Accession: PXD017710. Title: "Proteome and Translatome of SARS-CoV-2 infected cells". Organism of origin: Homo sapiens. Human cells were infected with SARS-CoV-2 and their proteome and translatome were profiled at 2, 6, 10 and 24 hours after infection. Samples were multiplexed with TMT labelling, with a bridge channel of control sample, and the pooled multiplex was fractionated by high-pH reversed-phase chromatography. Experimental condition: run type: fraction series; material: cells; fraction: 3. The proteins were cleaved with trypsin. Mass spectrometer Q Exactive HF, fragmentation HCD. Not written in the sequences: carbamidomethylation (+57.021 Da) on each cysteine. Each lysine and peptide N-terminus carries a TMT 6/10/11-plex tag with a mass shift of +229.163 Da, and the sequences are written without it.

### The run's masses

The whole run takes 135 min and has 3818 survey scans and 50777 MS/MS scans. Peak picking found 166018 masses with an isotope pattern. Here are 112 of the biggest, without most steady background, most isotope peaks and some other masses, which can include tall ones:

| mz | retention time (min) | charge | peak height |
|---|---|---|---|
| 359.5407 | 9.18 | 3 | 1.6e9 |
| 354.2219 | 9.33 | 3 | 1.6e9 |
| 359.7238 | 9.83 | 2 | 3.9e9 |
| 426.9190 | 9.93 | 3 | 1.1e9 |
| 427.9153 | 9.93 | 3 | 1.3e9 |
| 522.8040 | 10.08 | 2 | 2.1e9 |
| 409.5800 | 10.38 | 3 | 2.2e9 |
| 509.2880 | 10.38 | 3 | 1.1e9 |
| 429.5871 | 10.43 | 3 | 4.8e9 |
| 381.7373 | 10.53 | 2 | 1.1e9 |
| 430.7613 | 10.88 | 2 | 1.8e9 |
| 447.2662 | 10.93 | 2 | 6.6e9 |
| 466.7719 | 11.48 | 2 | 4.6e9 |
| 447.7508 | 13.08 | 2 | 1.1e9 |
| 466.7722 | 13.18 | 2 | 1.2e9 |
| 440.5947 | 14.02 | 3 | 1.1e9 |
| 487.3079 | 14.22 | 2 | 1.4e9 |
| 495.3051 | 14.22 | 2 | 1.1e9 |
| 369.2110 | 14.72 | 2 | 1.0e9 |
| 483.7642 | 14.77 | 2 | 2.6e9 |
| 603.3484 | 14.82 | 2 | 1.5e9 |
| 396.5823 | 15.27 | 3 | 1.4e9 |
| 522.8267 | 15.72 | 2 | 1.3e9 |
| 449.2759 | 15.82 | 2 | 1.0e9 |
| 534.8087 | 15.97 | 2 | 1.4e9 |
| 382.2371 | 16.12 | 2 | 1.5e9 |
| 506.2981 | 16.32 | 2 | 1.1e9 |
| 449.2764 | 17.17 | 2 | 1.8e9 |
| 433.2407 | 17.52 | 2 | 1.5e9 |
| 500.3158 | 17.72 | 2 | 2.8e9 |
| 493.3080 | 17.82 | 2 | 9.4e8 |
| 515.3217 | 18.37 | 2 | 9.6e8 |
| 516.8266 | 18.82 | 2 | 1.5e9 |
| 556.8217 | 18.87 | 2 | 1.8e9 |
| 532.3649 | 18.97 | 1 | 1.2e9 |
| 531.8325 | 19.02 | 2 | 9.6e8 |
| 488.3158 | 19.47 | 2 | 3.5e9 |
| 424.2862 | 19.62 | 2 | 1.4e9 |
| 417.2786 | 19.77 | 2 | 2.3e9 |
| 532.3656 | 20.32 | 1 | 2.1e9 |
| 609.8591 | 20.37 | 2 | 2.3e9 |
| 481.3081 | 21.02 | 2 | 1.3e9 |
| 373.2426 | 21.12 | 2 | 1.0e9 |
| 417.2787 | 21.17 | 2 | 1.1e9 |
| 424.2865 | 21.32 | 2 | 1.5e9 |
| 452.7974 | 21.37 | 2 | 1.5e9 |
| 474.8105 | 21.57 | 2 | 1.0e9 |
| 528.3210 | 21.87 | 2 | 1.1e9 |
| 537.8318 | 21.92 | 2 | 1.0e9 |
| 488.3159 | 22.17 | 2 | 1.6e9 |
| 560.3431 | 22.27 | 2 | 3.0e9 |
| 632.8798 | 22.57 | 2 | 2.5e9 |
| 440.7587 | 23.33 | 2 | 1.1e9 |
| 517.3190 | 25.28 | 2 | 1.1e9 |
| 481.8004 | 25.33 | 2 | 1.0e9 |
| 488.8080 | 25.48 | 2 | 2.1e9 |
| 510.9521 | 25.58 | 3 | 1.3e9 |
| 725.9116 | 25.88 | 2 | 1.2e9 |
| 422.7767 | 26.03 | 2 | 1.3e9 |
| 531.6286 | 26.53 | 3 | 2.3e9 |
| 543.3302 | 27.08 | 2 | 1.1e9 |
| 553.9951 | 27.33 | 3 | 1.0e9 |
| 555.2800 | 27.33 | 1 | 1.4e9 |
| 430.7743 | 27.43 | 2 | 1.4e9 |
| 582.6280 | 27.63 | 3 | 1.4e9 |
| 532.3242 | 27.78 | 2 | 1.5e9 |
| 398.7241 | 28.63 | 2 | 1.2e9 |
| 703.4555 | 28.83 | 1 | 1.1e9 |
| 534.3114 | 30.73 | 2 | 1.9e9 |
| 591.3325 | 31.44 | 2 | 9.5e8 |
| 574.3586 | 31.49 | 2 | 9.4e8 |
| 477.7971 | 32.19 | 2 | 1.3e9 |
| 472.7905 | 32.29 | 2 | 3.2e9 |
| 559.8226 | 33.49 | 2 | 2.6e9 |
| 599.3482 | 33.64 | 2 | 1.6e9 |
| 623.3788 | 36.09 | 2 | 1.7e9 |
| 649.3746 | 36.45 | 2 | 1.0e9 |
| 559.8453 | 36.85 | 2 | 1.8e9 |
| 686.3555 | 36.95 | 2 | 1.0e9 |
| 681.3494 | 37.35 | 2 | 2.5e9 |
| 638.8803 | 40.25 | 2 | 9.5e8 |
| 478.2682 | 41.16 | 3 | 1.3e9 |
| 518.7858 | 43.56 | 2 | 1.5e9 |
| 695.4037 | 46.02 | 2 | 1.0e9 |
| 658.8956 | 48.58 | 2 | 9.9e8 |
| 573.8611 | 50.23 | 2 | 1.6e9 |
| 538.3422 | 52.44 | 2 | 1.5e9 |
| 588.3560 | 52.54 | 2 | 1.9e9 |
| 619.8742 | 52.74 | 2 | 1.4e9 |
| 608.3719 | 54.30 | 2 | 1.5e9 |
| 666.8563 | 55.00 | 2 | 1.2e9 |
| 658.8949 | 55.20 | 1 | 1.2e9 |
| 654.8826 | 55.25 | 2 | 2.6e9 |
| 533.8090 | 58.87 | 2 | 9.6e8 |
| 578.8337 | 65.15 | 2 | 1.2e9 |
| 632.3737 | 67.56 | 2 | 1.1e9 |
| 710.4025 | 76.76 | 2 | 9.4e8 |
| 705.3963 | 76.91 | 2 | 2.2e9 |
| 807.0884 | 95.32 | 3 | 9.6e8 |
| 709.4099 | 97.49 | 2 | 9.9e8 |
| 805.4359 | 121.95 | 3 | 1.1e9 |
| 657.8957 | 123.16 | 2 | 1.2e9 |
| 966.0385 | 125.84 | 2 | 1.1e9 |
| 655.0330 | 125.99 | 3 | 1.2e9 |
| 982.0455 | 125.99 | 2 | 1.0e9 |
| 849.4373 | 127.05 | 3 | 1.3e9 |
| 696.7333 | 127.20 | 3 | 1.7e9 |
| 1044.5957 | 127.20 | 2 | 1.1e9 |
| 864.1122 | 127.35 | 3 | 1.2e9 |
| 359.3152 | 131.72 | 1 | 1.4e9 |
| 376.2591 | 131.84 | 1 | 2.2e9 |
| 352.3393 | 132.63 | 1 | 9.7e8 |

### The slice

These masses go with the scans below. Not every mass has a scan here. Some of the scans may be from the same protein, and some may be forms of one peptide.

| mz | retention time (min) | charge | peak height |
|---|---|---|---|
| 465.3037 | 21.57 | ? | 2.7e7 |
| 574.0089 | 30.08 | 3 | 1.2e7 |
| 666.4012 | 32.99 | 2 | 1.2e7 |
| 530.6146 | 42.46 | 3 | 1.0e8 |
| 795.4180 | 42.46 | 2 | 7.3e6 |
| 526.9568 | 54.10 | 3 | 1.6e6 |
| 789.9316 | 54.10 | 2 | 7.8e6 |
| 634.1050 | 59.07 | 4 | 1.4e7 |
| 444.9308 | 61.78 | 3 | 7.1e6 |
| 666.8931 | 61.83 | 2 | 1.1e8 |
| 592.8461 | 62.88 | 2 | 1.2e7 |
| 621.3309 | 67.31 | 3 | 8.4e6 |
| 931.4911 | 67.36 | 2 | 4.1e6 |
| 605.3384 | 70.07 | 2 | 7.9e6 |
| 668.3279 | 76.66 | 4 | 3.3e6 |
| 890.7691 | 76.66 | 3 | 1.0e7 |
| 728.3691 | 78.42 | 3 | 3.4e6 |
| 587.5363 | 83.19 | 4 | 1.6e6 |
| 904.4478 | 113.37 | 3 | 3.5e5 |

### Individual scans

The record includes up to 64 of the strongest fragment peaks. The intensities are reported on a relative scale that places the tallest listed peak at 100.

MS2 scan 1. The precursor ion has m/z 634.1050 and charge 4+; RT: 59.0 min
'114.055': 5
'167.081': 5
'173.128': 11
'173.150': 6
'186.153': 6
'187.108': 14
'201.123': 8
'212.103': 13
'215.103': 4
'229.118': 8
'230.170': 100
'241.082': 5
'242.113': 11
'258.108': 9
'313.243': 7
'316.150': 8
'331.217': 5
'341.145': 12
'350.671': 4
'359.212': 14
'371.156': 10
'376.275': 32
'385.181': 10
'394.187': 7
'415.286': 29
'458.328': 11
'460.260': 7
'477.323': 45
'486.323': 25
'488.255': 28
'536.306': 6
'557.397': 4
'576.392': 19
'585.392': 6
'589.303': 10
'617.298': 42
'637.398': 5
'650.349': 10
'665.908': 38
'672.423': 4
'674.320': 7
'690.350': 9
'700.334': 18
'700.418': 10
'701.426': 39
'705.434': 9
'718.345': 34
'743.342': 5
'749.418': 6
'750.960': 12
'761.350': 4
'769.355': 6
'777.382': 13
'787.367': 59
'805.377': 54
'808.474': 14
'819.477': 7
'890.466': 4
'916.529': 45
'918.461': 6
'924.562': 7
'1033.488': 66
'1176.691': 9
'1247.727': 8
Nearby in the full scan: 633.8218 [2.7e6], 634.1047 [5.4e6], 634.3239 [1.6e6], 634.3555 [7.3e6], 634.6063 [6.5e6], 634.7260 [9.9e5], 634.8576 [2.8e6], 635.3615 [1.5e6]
Labelled peaks:
376.275,y1
477.323,y2
576.392,y3
705.434,y4
819.477,y5
916.529,y6
637.398,y7^2
665.908,y8^2
701.426,y9^2
750.960,y10^2
808.474,y11^2
359.212,b1
488.255,b2
617.298,b3
718.345,b4
805.377,b5
918.461,b6
1033.488,b7
700.334,b4-18
787.367,b5-18
331.217,a1
460.260,a2
589.303,a3
690.350,a4
777.382,a5
890.466,a6
173.128,int. SI-28
187.108,int. DV-28
201.123,int. SI
212.103,int. PN
215.103,int. DV
229.118,int. ID
316.150,int. SID
341.145,int. PNE
415.286,int. GK
486.323,int. AGK
585.392,int. VAGK
230.170,cleaved tag
Putative peptide: EEETSIDVAGKPNEVTK
Chance of being right: 99%
From: Monocarboxylate transporter 1 (SLC16A1, P53985)

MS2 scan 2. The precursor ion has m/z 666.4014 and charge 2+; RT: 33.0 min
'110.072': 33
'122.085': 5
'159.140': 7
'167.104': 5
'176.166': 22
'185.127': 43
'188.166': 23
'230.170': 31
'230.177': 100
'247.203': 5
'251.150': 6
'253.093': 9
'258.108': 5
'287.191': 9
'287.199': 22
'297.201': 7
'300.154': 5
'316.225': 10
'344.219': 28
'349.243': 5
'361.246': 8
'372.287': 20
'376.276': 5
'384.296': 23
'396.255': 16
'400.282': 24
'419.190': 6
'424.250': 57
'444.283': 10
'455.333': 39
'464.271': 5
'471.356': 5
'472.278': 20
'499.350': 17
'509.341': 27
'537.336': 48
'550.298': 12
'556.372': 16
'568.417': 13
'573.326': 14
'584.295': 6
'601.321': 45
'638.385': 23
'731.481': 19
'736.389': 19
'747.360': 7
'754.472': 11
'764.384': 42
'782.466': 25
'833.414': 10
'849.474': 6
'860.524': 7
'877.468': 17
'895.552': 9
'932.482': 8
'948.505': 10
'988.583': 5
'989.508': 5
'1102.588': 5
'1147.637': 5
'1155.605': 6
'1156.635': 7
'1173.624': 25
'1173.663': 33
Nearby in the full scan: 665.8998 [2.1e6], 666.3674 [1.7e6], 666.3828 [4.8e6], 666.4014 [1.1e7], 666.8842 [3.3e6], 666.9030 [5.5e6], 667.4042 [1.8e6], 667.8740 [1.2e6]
Labelled peaks:
376.276,y1
731.481,y4
860.524,y5
988.583,y6
344.219,b1
472.278,b2
601.321,b3
584.295,b3-17
444.283,a2
573.326,a3
230.170,cleaved tag
Putative peptide: NQELLEK
Chance of being right: 85%
Close rivals: other 15%
From: Janus kinase and microtubule-interacting protein 2 (JAKMIP2, Q96AA8)

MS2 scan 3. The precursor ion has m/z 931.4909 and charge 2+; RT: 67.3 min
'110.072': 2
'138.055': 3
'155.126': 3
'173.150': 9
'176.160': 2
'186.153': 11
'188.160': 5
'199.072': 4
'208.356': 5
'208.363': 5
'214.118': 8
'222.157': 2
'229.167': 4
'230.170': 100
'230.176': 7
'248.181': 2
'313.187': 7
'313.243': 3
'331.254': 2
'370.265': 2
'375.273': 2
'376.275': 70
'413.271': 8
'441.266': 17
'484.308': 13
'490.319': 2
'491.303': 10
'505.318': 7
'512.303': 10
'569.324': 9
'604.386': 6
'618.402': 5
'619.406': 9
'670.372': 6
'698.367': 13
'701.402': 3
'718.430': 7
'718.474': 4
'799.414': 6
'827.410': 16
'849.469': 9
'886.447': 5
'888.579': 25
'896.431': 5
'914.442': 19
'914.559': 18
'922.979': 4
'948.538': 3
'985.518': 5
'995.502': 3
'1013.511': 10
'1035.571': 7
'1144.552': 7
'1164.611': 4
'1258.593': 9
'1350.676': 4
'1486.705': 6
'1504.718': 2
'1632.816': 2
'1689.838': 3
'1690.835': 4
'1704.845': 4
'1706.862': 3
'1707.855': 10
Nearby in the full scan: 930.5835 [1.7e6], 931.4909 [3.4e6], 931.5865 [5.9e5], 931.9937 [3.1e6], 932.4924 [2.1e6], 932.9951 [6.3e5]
Labelled peaks:
376.275,y1
491.303,y2
604.386,y3
718.430,y4
849.469,y5
948.538,y6
1035.571,y7
1164.611,y8
1350.676,y10
441.266,b2
512.303,b3
569.324,b4
698.367,b5
827.410,b6
914.442,b7
1013.511,b8
1144.552,b9
1258.593,b10
1486.705,b12
701.402,y4-17
896.431,b7-18
995.502,b8-18
413.271,a2
484.308,a3
670.372,a5
799.414,a6
886.447,a7
985.518,a8
922.979,prec-17^2
230.170,cleaved tag
Putative peptide: PNAGEESVMNLDK
Chance of being right: 99%
From: Succinate dehydrogenase [ubiquinone] flavoprotein subunit, mitochondrial (SDHA, P31040)

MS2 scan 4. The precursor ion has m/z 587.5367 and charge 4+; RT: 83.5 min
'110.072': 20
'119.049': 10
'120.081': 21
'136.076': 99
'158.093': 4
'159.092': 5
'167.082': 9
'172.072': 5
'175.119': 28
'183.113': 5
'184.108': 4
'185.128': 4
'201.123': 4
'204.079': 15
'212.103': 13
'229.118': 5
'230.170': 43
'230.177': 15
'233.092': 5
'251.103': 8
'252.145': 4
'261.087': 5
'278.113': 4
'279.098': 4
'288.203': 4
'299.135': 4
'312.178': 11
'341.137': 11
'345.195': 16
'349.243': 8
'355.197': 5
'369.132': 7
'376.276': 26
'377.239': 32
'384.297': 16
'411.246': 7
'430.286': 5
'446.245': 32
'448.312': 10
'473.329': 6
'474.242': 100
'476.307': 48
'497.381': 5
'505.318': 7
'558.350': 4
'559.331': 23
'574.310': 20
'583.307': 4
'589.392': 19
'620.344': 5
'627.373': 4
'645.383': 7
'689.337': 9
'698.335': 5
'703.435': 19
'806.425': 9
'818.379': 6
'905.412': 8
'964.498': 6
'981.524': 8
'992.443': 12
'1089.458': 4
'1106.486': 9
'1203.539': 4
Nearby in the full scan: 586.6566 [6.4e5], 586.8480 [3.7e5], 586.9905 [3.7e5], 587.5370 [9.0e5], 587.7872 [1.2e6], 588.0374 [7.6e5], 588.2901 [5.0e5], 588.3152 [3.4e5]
Labelled peaks:
175.119,y1
312.178,y2
411.246,y3
574.310,y4
689.337,y5
818.379,y6
905.412,y7
992.443,y8
1106.486,y9
1203.539,y10
377.239,b1
476.307,b2
589.392,b3
703.435,b4
981.524,b6
158.093,y1-17
1089.458,y9-17
964.498,b6-17
349.243,a1
448.312,a2
184.108,int. PN-28
212.103,int. PN
251.103,int. YD-28
278.113,int. NY
279.098,int. YD
299.135,int. PNS
110.072,imm(H)
120.081,imm(F)
136.076,imm(Y)
230.170,cleaved tag
Putative peptide: FVINYDYPNSSEDYVHR
Chance of being right: 99%
From: Probable ATP-dependent RNA helicase DDX17 (DDX17, Q92841)

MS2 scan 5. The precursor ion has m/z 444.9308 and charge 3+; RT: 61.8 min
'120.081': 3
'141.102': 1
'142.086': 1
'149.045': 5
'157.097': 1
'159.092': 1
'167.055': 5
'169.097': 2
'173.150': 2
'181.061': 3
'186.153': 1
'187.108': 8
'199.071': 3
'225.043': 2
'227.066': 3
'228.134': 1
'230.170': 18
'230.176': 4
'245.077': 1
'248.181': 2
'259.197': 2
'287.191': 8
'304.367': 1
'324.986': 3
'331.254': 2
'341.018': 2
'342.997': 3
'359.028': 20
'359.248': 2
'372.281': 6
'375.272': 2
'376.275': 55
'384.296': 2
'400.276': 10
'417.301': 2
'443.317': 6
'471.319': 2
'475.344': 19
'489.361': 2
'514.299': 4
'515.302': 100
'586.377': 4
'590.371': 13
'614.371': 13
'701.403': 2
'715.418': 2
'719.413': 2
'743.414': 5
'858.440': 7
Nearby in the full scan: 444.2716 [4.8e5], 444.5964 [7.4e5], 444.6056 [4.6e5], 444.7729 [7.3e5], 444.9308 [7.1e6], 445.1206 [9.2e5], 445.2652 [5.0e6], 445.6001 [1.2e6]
Labelled peaks:
376.275,y1
475.344,y2
590.371,y3
719.413,y4
287.191,b1
400.276,b2
515.302,b3
614.371,b4
743.414,b5
858.440,b6
359.248,y1-17
701.403,y4-18
259.197,a1
372.281,a2
586.377,a4
715.418,a5
227.066,int. ED-18
245.077,int. ED
230.170,cleaved tag
Putative peptide: GLDVEDVK
Chance of being right: 99%
From: Probable ATP-dependent RNA helicase DDX17 (DDX17, Q92841) (or a close relative)

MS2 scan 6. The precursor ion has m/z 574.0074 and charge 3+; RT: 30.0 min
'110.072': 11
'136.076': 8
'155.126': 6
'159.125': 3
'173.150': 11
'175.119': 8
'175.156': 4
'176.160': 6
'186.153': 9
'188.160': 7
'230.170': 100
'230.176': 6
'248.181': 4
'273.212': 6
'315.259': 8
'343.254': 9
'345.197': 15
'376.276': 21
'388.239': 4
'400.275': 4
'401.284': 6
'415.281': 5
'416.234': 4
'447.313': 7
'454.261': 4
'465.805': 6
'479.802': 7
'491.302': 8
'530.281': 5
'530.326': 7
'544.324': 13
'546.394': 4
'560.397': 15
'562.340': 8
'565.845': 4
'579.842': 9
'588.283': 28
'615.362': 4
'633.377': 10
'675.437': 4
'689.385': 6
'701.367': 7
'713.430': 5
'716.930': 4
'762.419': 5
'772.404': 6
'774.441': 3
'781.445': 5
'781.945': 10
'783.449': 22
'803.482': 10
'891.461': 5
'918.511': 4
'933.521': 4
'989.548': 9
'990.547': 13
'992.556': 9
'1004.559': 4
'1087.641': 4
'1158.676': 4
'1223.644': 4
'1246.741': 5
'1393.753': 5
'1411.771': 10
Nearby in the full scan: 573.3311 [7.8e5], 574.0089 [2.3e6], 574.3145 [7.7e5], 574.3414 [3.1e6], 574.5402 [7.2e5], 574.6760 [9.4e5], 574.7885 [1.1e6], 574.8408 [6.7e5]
Labelled peaks:
491.302,y2
562.340,y3
633.377,y4
762.419,y5
891.461,y6
689.385,y8^2
343.254,b1
415.281,b3^2
479.802,b4^2
1087.641,b5
544.324,b5^2
1158.676,b6
579.842,b6^2
615.362,b7^2
315.259,a1
230.170,cleaved tag
Putative peptide: IKEEEAAKD
Chance of being right: 99%
From: DNA (cytosine-5)-methyltransferase 1 (DNMT1, P26358)

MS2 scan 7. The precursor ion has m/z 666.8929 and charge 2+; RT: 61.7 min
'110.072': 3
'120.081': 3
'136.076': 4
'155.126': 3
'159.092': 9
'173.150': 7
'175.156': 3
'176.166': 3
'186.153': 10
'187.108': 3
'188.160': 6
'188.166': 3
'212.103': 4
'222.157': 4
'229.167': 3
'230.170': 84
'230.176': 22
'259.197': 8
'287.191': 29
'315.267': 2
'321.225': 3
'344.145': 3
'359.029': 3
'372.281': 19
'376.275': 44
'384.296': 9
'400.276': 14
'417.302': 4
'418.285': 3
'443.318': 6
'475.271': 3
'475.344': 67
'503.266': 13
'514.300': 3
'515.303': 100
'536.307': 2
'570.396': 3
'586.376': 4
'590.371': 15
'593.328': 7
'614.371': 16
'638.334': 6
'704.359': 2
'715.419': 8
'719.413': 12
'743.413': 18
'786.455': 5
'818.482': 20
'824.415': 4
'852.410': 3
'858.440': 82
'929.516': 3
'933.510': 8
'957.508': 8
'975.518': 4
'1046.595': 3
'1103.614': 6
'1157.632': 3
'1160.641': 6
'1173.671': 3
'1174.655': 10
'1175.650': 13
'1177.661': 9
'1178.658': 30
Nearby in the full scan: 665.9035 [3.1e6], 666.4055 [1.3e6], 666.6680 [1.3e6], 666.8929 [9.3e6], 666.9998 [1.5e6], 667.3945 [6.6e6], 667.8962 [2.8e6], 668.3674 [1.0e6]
Same neutral mass as scan 5, in a different charge state and at about the same time. The peaks in common include that scan's b3, b4, b5, b6, y1, y2, y3 and y4.
Labelled peaks:
376.275,y1
475.344,y2
590.371,y3
719.413,y4
818.482,y5
933.510,y6
1046.595,y7
287.191,b1
400.276,b2
515.303,b3
614.371,b4
743.413,b5
858.440,b6
957.508,b7
259.197,a1
372.281,a2
586.376,a4
715.419,a5
929.516,a7
344.145,int. DVE
230.170,cleaved tag
Putative peptide: GLDVEDVK
Chance of being right: 99%
From: Probable ATP-dependent RNA helicase DDX17 (DDX17, Q92841) (or a close relative)

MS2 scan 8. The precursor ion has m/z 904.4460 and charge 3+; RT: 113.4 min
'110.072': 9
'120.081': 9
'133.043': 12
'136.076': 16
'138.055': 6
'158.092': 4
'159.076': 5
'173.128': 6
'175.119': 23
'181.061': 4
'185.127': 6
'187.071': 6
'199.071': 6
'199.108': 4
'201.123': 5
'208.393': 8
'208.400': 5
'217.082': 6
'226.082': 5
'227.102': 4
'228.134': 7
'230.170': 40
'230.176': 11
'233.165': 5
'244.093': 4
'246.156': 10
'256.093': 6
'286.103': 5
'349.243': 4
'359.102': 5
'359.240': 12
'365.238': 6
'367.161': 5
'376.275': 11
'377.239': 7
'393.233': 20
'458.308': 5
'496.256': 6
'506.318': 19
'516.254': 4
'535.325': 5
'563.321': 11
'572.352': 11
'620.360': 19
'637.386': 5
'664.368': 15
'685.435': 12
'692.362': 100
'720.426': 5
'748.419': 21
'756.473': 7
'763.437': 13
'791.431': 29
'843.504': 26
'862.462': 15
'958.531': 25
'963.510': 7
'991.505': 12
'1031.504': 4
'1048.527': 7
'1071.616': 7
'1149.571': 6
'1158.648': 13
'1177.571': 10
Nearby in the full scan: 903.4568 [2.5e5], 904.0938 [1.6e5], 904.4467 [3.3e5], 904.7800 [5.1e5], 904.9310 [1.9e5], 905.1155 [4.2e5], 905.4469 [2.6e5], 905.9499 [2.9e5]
Labelled peaks:
175.119,y1
246.156,y2
359.240,y3
458.308,y4
572.352,y5
685.435,y6
756.473,y7
843.504,y8
958.531,y9
1071.616,y10
1158.648,y11
393.233,b1
506.318,b2
620.360,b3
748.419,b4
862.462,b5
991.505,b6
1048.527,b7
1177.571,b8
158.092,y1-17
1031.504,b7-17
365.238,a1
720.426,a4
963.510,a6
1149.571,a8
159.076,int. SA
173.128,int. SL-28
185.127,int. AL
187.071,int. EG
199.071,int. SE-18
201.123,int. SL
217.082,int. SE
226.082,int. NE-18
228.134,int. LN
244.093,int. NE
133.043,imm(C(cam))
136.076,imm(Y)
230.170,cleaved tag
Putative peptide: YLNQNEGECSESLDSALNVLAR
Chance of being right: 99%
From: Zinc finger C3H1 domain-containing protein (ZFC3H1, O60293)

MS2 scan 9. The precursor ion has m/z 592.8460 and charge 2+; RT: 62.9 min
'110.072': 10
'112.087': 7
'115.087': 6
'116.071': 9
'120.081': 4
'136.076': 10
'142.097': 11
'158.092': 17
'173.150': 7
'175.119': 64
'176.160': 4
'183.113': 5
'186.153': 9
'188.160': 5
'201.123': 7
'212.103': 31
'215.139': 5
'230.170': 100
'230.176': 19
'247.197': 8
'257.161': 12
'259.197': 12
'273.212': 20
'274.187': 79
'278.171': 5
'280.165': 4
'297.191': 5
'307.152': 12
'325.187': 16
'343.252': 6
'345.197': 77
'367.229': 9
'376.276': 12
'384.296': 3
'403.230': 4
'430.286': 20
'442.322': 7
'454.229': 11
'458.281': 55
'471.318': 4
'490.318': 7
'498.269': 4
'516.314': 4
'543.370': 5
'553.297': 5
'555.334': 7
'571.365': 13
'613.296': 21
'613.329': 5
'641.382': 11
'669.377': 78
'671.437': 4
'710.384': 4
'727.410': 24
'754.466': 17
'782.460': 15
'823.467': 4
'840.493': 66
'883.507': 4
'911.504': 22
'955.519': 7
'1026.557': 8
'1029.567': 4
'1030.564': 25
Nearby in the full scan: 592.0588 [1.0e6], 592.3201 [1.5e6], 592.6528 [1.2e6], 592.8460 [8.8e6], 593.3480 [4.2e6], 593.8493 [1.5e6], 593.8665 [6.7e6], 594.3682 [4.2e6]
Labelled peaks:
175.119,y1
274.187,y2
403.230,y3
516.314,y4
727.410,y6
840.493,y7
345.197,b1
458.281,b2
555.334,b3
669.377,b4
782.460,b5
911.504,b6
158.092,y1-17
257.161,y2-17
613.329,y5-17
710.384,y6-17
823.467,y7-17
430.286,a2
641.382,a4
754.466,a5
883.507,a6
212.103,int. PN
325.187,int. LPN
454.229,int. PNIE
553.297,int. PNIEV
112.087,imm(R-17)
230.170,cleaved tag
Putative peptide: DLPNIEVR
Chance of being right: 99%
From: DNA (cytosine-5)-methyltransferase 1 (DNMT1, P26358)

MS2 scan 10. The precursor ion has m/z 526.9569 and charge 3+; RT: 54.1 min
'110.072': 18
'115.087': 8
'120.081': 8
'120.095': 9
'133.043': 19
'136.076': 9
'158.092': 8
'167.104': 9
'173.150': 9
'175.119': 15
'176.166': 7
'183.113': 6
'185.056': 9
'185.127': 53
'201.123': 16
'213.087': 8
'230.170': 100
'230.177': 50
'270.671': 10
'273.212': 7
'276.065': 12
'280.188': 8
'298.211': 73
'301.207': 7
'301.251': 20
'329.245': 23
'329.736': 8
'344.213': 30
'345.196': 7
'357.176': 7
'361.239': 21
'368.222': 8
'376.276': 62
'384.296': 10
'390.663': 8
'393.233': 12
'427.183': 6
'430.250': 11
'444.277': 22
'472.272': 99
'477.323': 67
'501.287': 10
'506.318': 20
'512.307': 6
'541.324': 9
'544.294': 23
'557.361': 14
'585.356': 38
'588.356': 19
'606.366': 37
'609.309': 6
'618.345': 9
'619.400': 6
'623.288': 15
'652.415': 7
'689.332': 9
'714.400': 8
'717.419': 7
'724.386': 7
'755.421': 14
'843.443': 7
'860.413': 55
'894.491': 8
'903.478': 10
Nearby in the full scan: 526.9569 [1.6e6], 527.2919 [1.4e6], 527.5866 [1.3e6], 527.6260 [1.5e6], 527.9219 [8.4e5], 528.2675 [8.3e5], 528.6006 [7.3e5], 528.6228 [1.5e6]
Labelled peaks:
376.276,y1
477.323,y2
606.366,y3
344.213,b1
472.272,b2
585.356,b3
860.413,b5
588.356,y3-18
444.277,a2
557.361,a3
133.043,imm(C(cam))
230.170,cleaved tag
Putative peptide: NQLCDLETK
Chance of being right: 99%
From: DNA (cytosine-5)-methyltransferase 1 (DNMT1, P26358)

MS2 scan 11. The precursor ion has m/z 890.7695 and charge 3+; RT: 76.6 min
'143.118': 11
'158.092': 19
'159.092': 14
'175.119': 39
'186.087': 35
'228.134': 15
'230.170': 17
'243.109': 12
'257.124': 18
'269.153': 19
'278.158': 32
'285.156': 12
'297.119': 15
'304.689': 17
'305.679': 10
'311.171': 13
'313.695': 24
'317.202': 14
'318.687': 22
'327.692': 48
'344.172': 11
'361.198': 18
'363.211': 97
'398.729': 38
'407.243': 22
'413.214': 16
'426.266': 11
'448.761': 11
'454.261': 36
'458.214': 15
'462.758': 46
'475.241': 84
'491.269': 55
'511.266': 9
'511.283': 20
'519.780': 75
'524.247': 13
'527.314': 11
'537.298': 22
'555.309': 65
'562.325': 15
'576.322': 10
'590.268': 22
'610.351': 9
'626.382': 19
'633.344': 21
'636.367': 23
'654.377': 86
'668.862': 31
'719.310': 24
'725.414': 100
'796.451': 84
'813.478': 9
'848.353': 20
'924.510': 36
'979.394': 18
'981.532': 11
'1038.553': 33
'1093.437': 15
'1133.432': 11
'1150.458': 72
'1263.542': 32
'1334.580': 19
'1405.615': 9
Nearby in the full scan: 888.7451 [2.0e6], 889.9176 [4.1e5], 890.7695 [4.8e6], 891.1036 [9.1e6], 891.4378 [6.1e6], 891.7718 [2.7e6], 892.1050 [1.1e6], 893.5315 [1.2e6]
Labelled peaks:
175.119,y1
361.198,y2
475.241,y3
590.268,y4
719.310,y5
848.353,y6
979.394,y7
1093.437,y8
1150.458,y9
1263.542,y10
1334.580,y11
1405.615,y12
317.202,b1
454.261,b2
555.309,b3
278.158,b3^2
654.377,b4
327.692,b4^2
725.414,b5
363.211,b5^2
796.451,b6
398.729,b6^2
924.510,b7
462.758,b7^2
981.532,b8
491.269,b8^2
1038.553,b9
519.780,b9^2
576.322,b10^2
633.344,b11^2
668.862,b12^2
158.092,y1-17
344.172,y2-17
458.214,y3-17
1133.432,y9-17
537.298,b3-18
269.153,b3-18^2
636.367,b4-18
318.687,b4-18^2
511.266,b9-17^2
426.266,a2
527.314,a3
626.382,a4
186.087,int. QG
228.134,int. IN
243.109,int. QGG
257.124,int. AQG
285.156,int. GIN
159.092,imm(W)
230.170,cleaved tag
Putative peptide: SHTVAAQGGINAALGNMEEDNWR
Chance of being right: 99%
From: Succinate dehydrogenase [ubiquinone] flavoprotein subunit, mitochondrial (SDHA, P31040)

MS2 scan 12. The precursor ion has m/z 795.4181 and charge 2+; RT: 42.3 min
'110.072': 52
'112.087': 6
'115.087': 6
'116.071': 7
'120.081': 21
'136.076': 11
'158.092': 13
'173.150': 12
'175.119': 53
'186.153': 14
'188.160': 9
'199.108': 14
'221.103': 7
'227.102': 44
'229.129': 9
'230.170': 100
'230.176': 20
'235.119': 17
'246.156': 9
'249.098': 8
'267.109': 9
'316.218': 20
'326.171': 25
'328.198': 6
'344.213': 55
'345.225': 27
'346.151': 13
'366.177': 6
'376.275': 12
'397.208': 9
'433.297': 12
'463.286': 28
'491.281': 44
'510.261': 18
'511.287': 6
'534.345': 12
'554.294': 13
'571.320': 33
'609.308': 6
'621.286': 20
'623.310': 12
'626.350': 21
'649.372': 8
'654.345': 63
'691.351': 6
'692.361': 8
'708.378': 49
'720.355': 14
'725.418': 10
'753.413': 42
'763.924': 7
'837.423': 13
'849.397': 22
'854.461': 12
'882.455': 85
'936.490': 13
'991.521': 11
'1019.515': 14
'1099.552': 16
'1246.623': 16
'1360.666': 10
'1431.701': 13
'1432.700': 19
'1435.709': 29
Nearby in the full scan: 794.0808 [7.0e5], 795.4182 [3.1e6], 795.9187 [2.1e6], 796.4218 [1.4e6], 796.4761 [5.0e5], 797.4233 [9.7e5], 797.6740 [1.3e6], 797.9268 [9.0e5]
Labelled peaks:
175.119,y1
246.156,y2
345.225,y3
571.320,y5
708.378,y6
837.423,y7
936.490,y8
1099.552,y9
1246.623,y10
344.213,b1
491.281,b2
654.345,b3
753.413,b4
882.455,b5
1019.515,b6
510.261,b6^2
623.310,b8^2
158.092,y1-17
229.129,y2-17
328.198,y3-17
554.294,y5-17
691.351,y6-17
316.218,a1
463.286,a2
626.350,a3
725.418,a4
854.461,a5
991.521,a6
199.108,int. PE-28
227.102,int. PE
235.119,int. HP
249.098,int. EH-18
267.109,int. EH
326.171,int. PEV
366.177,int. VEH
397.208,int. PEVA
110.072,imm(H)
112.087,imm(R-17)
120.081,imm(F)
136.076,imm(Y)
230.170,cleaved tag
Putative peptide: NFYVEHPEVAR
Chance of being right: 99%
From: Probable ATP-dependent RNA helicase DDX17 (DDX17, Q92841)

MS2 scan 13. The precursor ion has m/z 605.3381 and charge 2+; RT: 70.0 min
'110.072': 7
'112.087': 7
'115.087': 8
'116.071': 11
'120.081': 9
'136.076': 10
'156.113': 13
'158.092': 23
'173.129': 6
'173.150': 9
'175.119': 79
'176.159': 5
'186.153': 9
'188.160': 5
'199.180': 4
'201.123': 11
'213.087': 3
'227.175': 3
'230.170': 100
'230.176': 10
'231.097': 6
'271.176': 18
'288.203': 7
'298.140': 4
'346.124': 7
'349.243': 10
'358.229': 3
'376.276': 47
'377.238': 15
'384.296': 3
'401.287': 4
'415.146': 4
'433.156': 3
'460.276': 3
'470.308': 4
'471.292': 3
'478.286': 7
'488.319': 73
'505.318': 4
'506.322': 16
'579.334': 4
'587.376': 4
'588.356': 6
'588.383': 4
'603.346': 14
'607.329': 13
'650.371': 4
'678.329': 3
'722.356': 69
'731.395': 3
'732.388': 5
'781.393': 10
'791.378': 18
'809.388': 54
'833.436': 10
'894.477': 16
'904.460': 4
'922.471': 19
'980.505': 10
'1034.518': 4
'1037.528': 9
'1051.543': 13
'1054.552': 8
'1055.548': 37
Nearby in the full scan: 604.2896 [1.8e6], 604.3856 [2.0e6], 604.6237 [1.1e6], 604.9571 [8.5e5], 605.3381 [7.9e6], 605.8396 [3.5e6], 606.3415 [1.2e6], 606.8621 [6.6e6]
Labelled peaks:
175.119,y1
288.203,y2
401.287,y3
488.319,y4
603.346,y5
732.388,y6
833.436,y7
377.238,b1
478.286,b2
607.329,b3
722.356,b4
809.388,b5
922.471,b6
158.092,y1-17
271.176,y2-17
470.308,y4-18
471.292,y4-17
460.276,b2-18
791.378,b5-18
904.460,b6-18
349.243,a1
579.334,a3
781.393,a5
894.477,a6
173.129,int. SL-28
199.180,int. LL-28
201.123,int. SL
213.087,int. TE-18
227.175,int. LL
231.097,int. TE
346.124,int. TED
433.156,int. TEDS
112.087,imm(R-17)
120.081,imm(F)
230.170,cleaved tag
Putative peptide: FTEDSLLR
Chance of being right: 99%
From: DNA (cytosine-5)-methyltransferase 1 (DNMT1, P26358)

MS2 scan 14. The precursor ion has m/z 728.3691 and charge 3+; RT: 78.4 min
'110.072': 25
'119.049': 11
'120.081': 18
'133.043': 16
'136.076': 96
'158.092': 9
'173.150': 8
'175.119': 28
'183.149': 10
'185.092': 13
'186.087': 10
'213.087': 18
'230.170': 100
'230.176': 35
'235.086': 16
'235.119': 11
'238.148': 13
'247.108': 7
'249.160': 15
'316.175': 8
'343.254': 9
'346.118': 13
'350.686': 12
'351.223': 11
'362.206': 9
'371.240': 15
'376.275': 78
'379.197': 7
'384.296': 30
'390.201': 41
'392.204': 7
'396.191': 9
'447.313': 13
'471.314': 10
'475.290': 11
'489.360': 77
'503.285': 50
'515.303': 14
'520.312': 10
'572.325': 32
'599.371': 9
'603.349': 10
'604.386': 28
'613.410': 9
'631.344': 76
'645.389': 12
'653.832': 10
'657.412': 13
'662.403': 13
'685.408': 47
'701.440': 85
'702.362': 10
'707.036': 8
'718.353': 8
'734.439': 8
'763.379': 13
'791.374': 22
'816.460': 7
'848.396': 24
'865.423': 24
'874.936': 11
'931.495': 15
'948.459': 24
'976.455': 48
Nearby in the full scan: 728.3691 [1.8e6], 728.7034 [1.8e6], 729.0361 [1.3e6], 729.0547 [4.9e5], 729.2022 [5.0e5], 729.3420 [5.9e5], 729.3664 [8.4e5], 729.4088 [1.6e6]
Labelled peaks:
376.275,y1
489.360,y2
604.386,y3
701.440,y4
351.223,y4^2
816.460,y5
931.495,y6
390.201,b1
503.285,b2
631.344,b3
791.374,b4
848.396,b5
976.455,b6
362.206,a1
475.290,a2
603.349,a3
763.379,a4
948.459,a6
158.092,int. GQ-28
185.092,int. DP-28
186.087,int. GQ
213.087,int. DP
346.118,int. QCG
133.043,imm(C(cam))
136.076,imm(Y)
230.170,cleaved tag
Putative peptide: CIQCGQYLDDPDLK
Chance of being right: 99%
From: DNA (cytosine-5)-methyltransferase 1 (DNMT1, P26358)

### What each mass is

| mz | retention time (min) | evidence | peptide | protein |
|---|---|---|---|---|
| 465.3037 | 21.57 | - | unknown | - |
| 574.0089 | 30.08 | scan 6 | IKEEEAAKD | DNMT1 |
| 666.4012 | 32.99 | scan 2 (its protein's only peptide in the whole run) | NQELLEK | JAKMIP2 (rests on one peptide) |
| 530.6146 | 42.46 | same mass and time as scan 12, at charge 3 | NFYVEHPEVAR | DDX17 |
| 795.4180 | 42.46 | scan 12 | NFYVEHPEVAR | DDX17 |
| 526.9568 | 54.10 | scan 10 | NQLCDLETK | DNMT1 |
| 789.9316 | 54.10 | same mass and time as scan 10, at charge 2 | NQLCDLETK | DNMT1 |
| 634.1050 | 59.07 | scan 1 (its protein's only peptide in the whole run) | EEETSIDVAGKPNEVTK | SLC16A1 (rests on one peptide) |
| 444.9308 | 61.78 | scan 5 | GLDVEDVK | DDX17 (or a close relative) |
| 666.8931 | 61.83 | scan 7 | GLDVEDVK | DDX17 (or a close relative) |
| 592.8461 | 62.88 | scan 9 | DLPNIEVR | DNMT1 |
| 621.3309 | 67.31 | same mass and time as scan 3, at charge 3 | PNAGEESVMNLDK | SDHA |
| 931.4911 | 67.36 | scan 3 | PNAGEESVMNLDK | SDHA |
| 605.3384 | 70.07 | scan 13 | FTEDSLLR | DNMT1 |
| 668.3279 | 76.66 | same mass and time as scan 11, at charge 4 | SHTVAAQGGINAALGNMEEDNWR | SDHA |
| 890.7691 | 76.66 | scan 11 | SHTVAAQGGINAALGNMEEDNWR | SDHA |
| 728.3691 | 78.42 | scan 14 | CIQCGQYLDDPDLK | DNMT1 |
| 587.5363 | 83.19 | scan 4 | FVINYDYPNSSEDYVHR | DDX17 |
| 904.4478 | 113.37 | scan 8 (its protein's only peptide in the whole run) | YLNQNEGECSESLDSALNVLAR | ZFC3H1 (rests on one peptide) |

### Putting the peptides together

- Scans 3 and 11: 2 peptides of Succinate dehydrogenase [ubiquinone] flavoprotein subunit, mitochondrial (SDHA, P31040). These scans cover residues 98-120 and 486-498 of its 664 residues.
- Scans 4, 5, 7 and 12: 3 peptides of Probable ATP-dependent RNA helicase DDX17 (DDX17, Q92841). These scans cover residues 133-143 and 481-505 of its 729 residues. 1 of the peptides could also come from a close relative.
- Scans 6, 9, 10, 13 and 14: 5 peptides of DNA (cytosine-5)-methyltransferase 1 (DNMT1, P26358). These scans cover residues 59-67, 353-366, 545-552, 1438-1445 and 1608-1616 of its 1616 residues.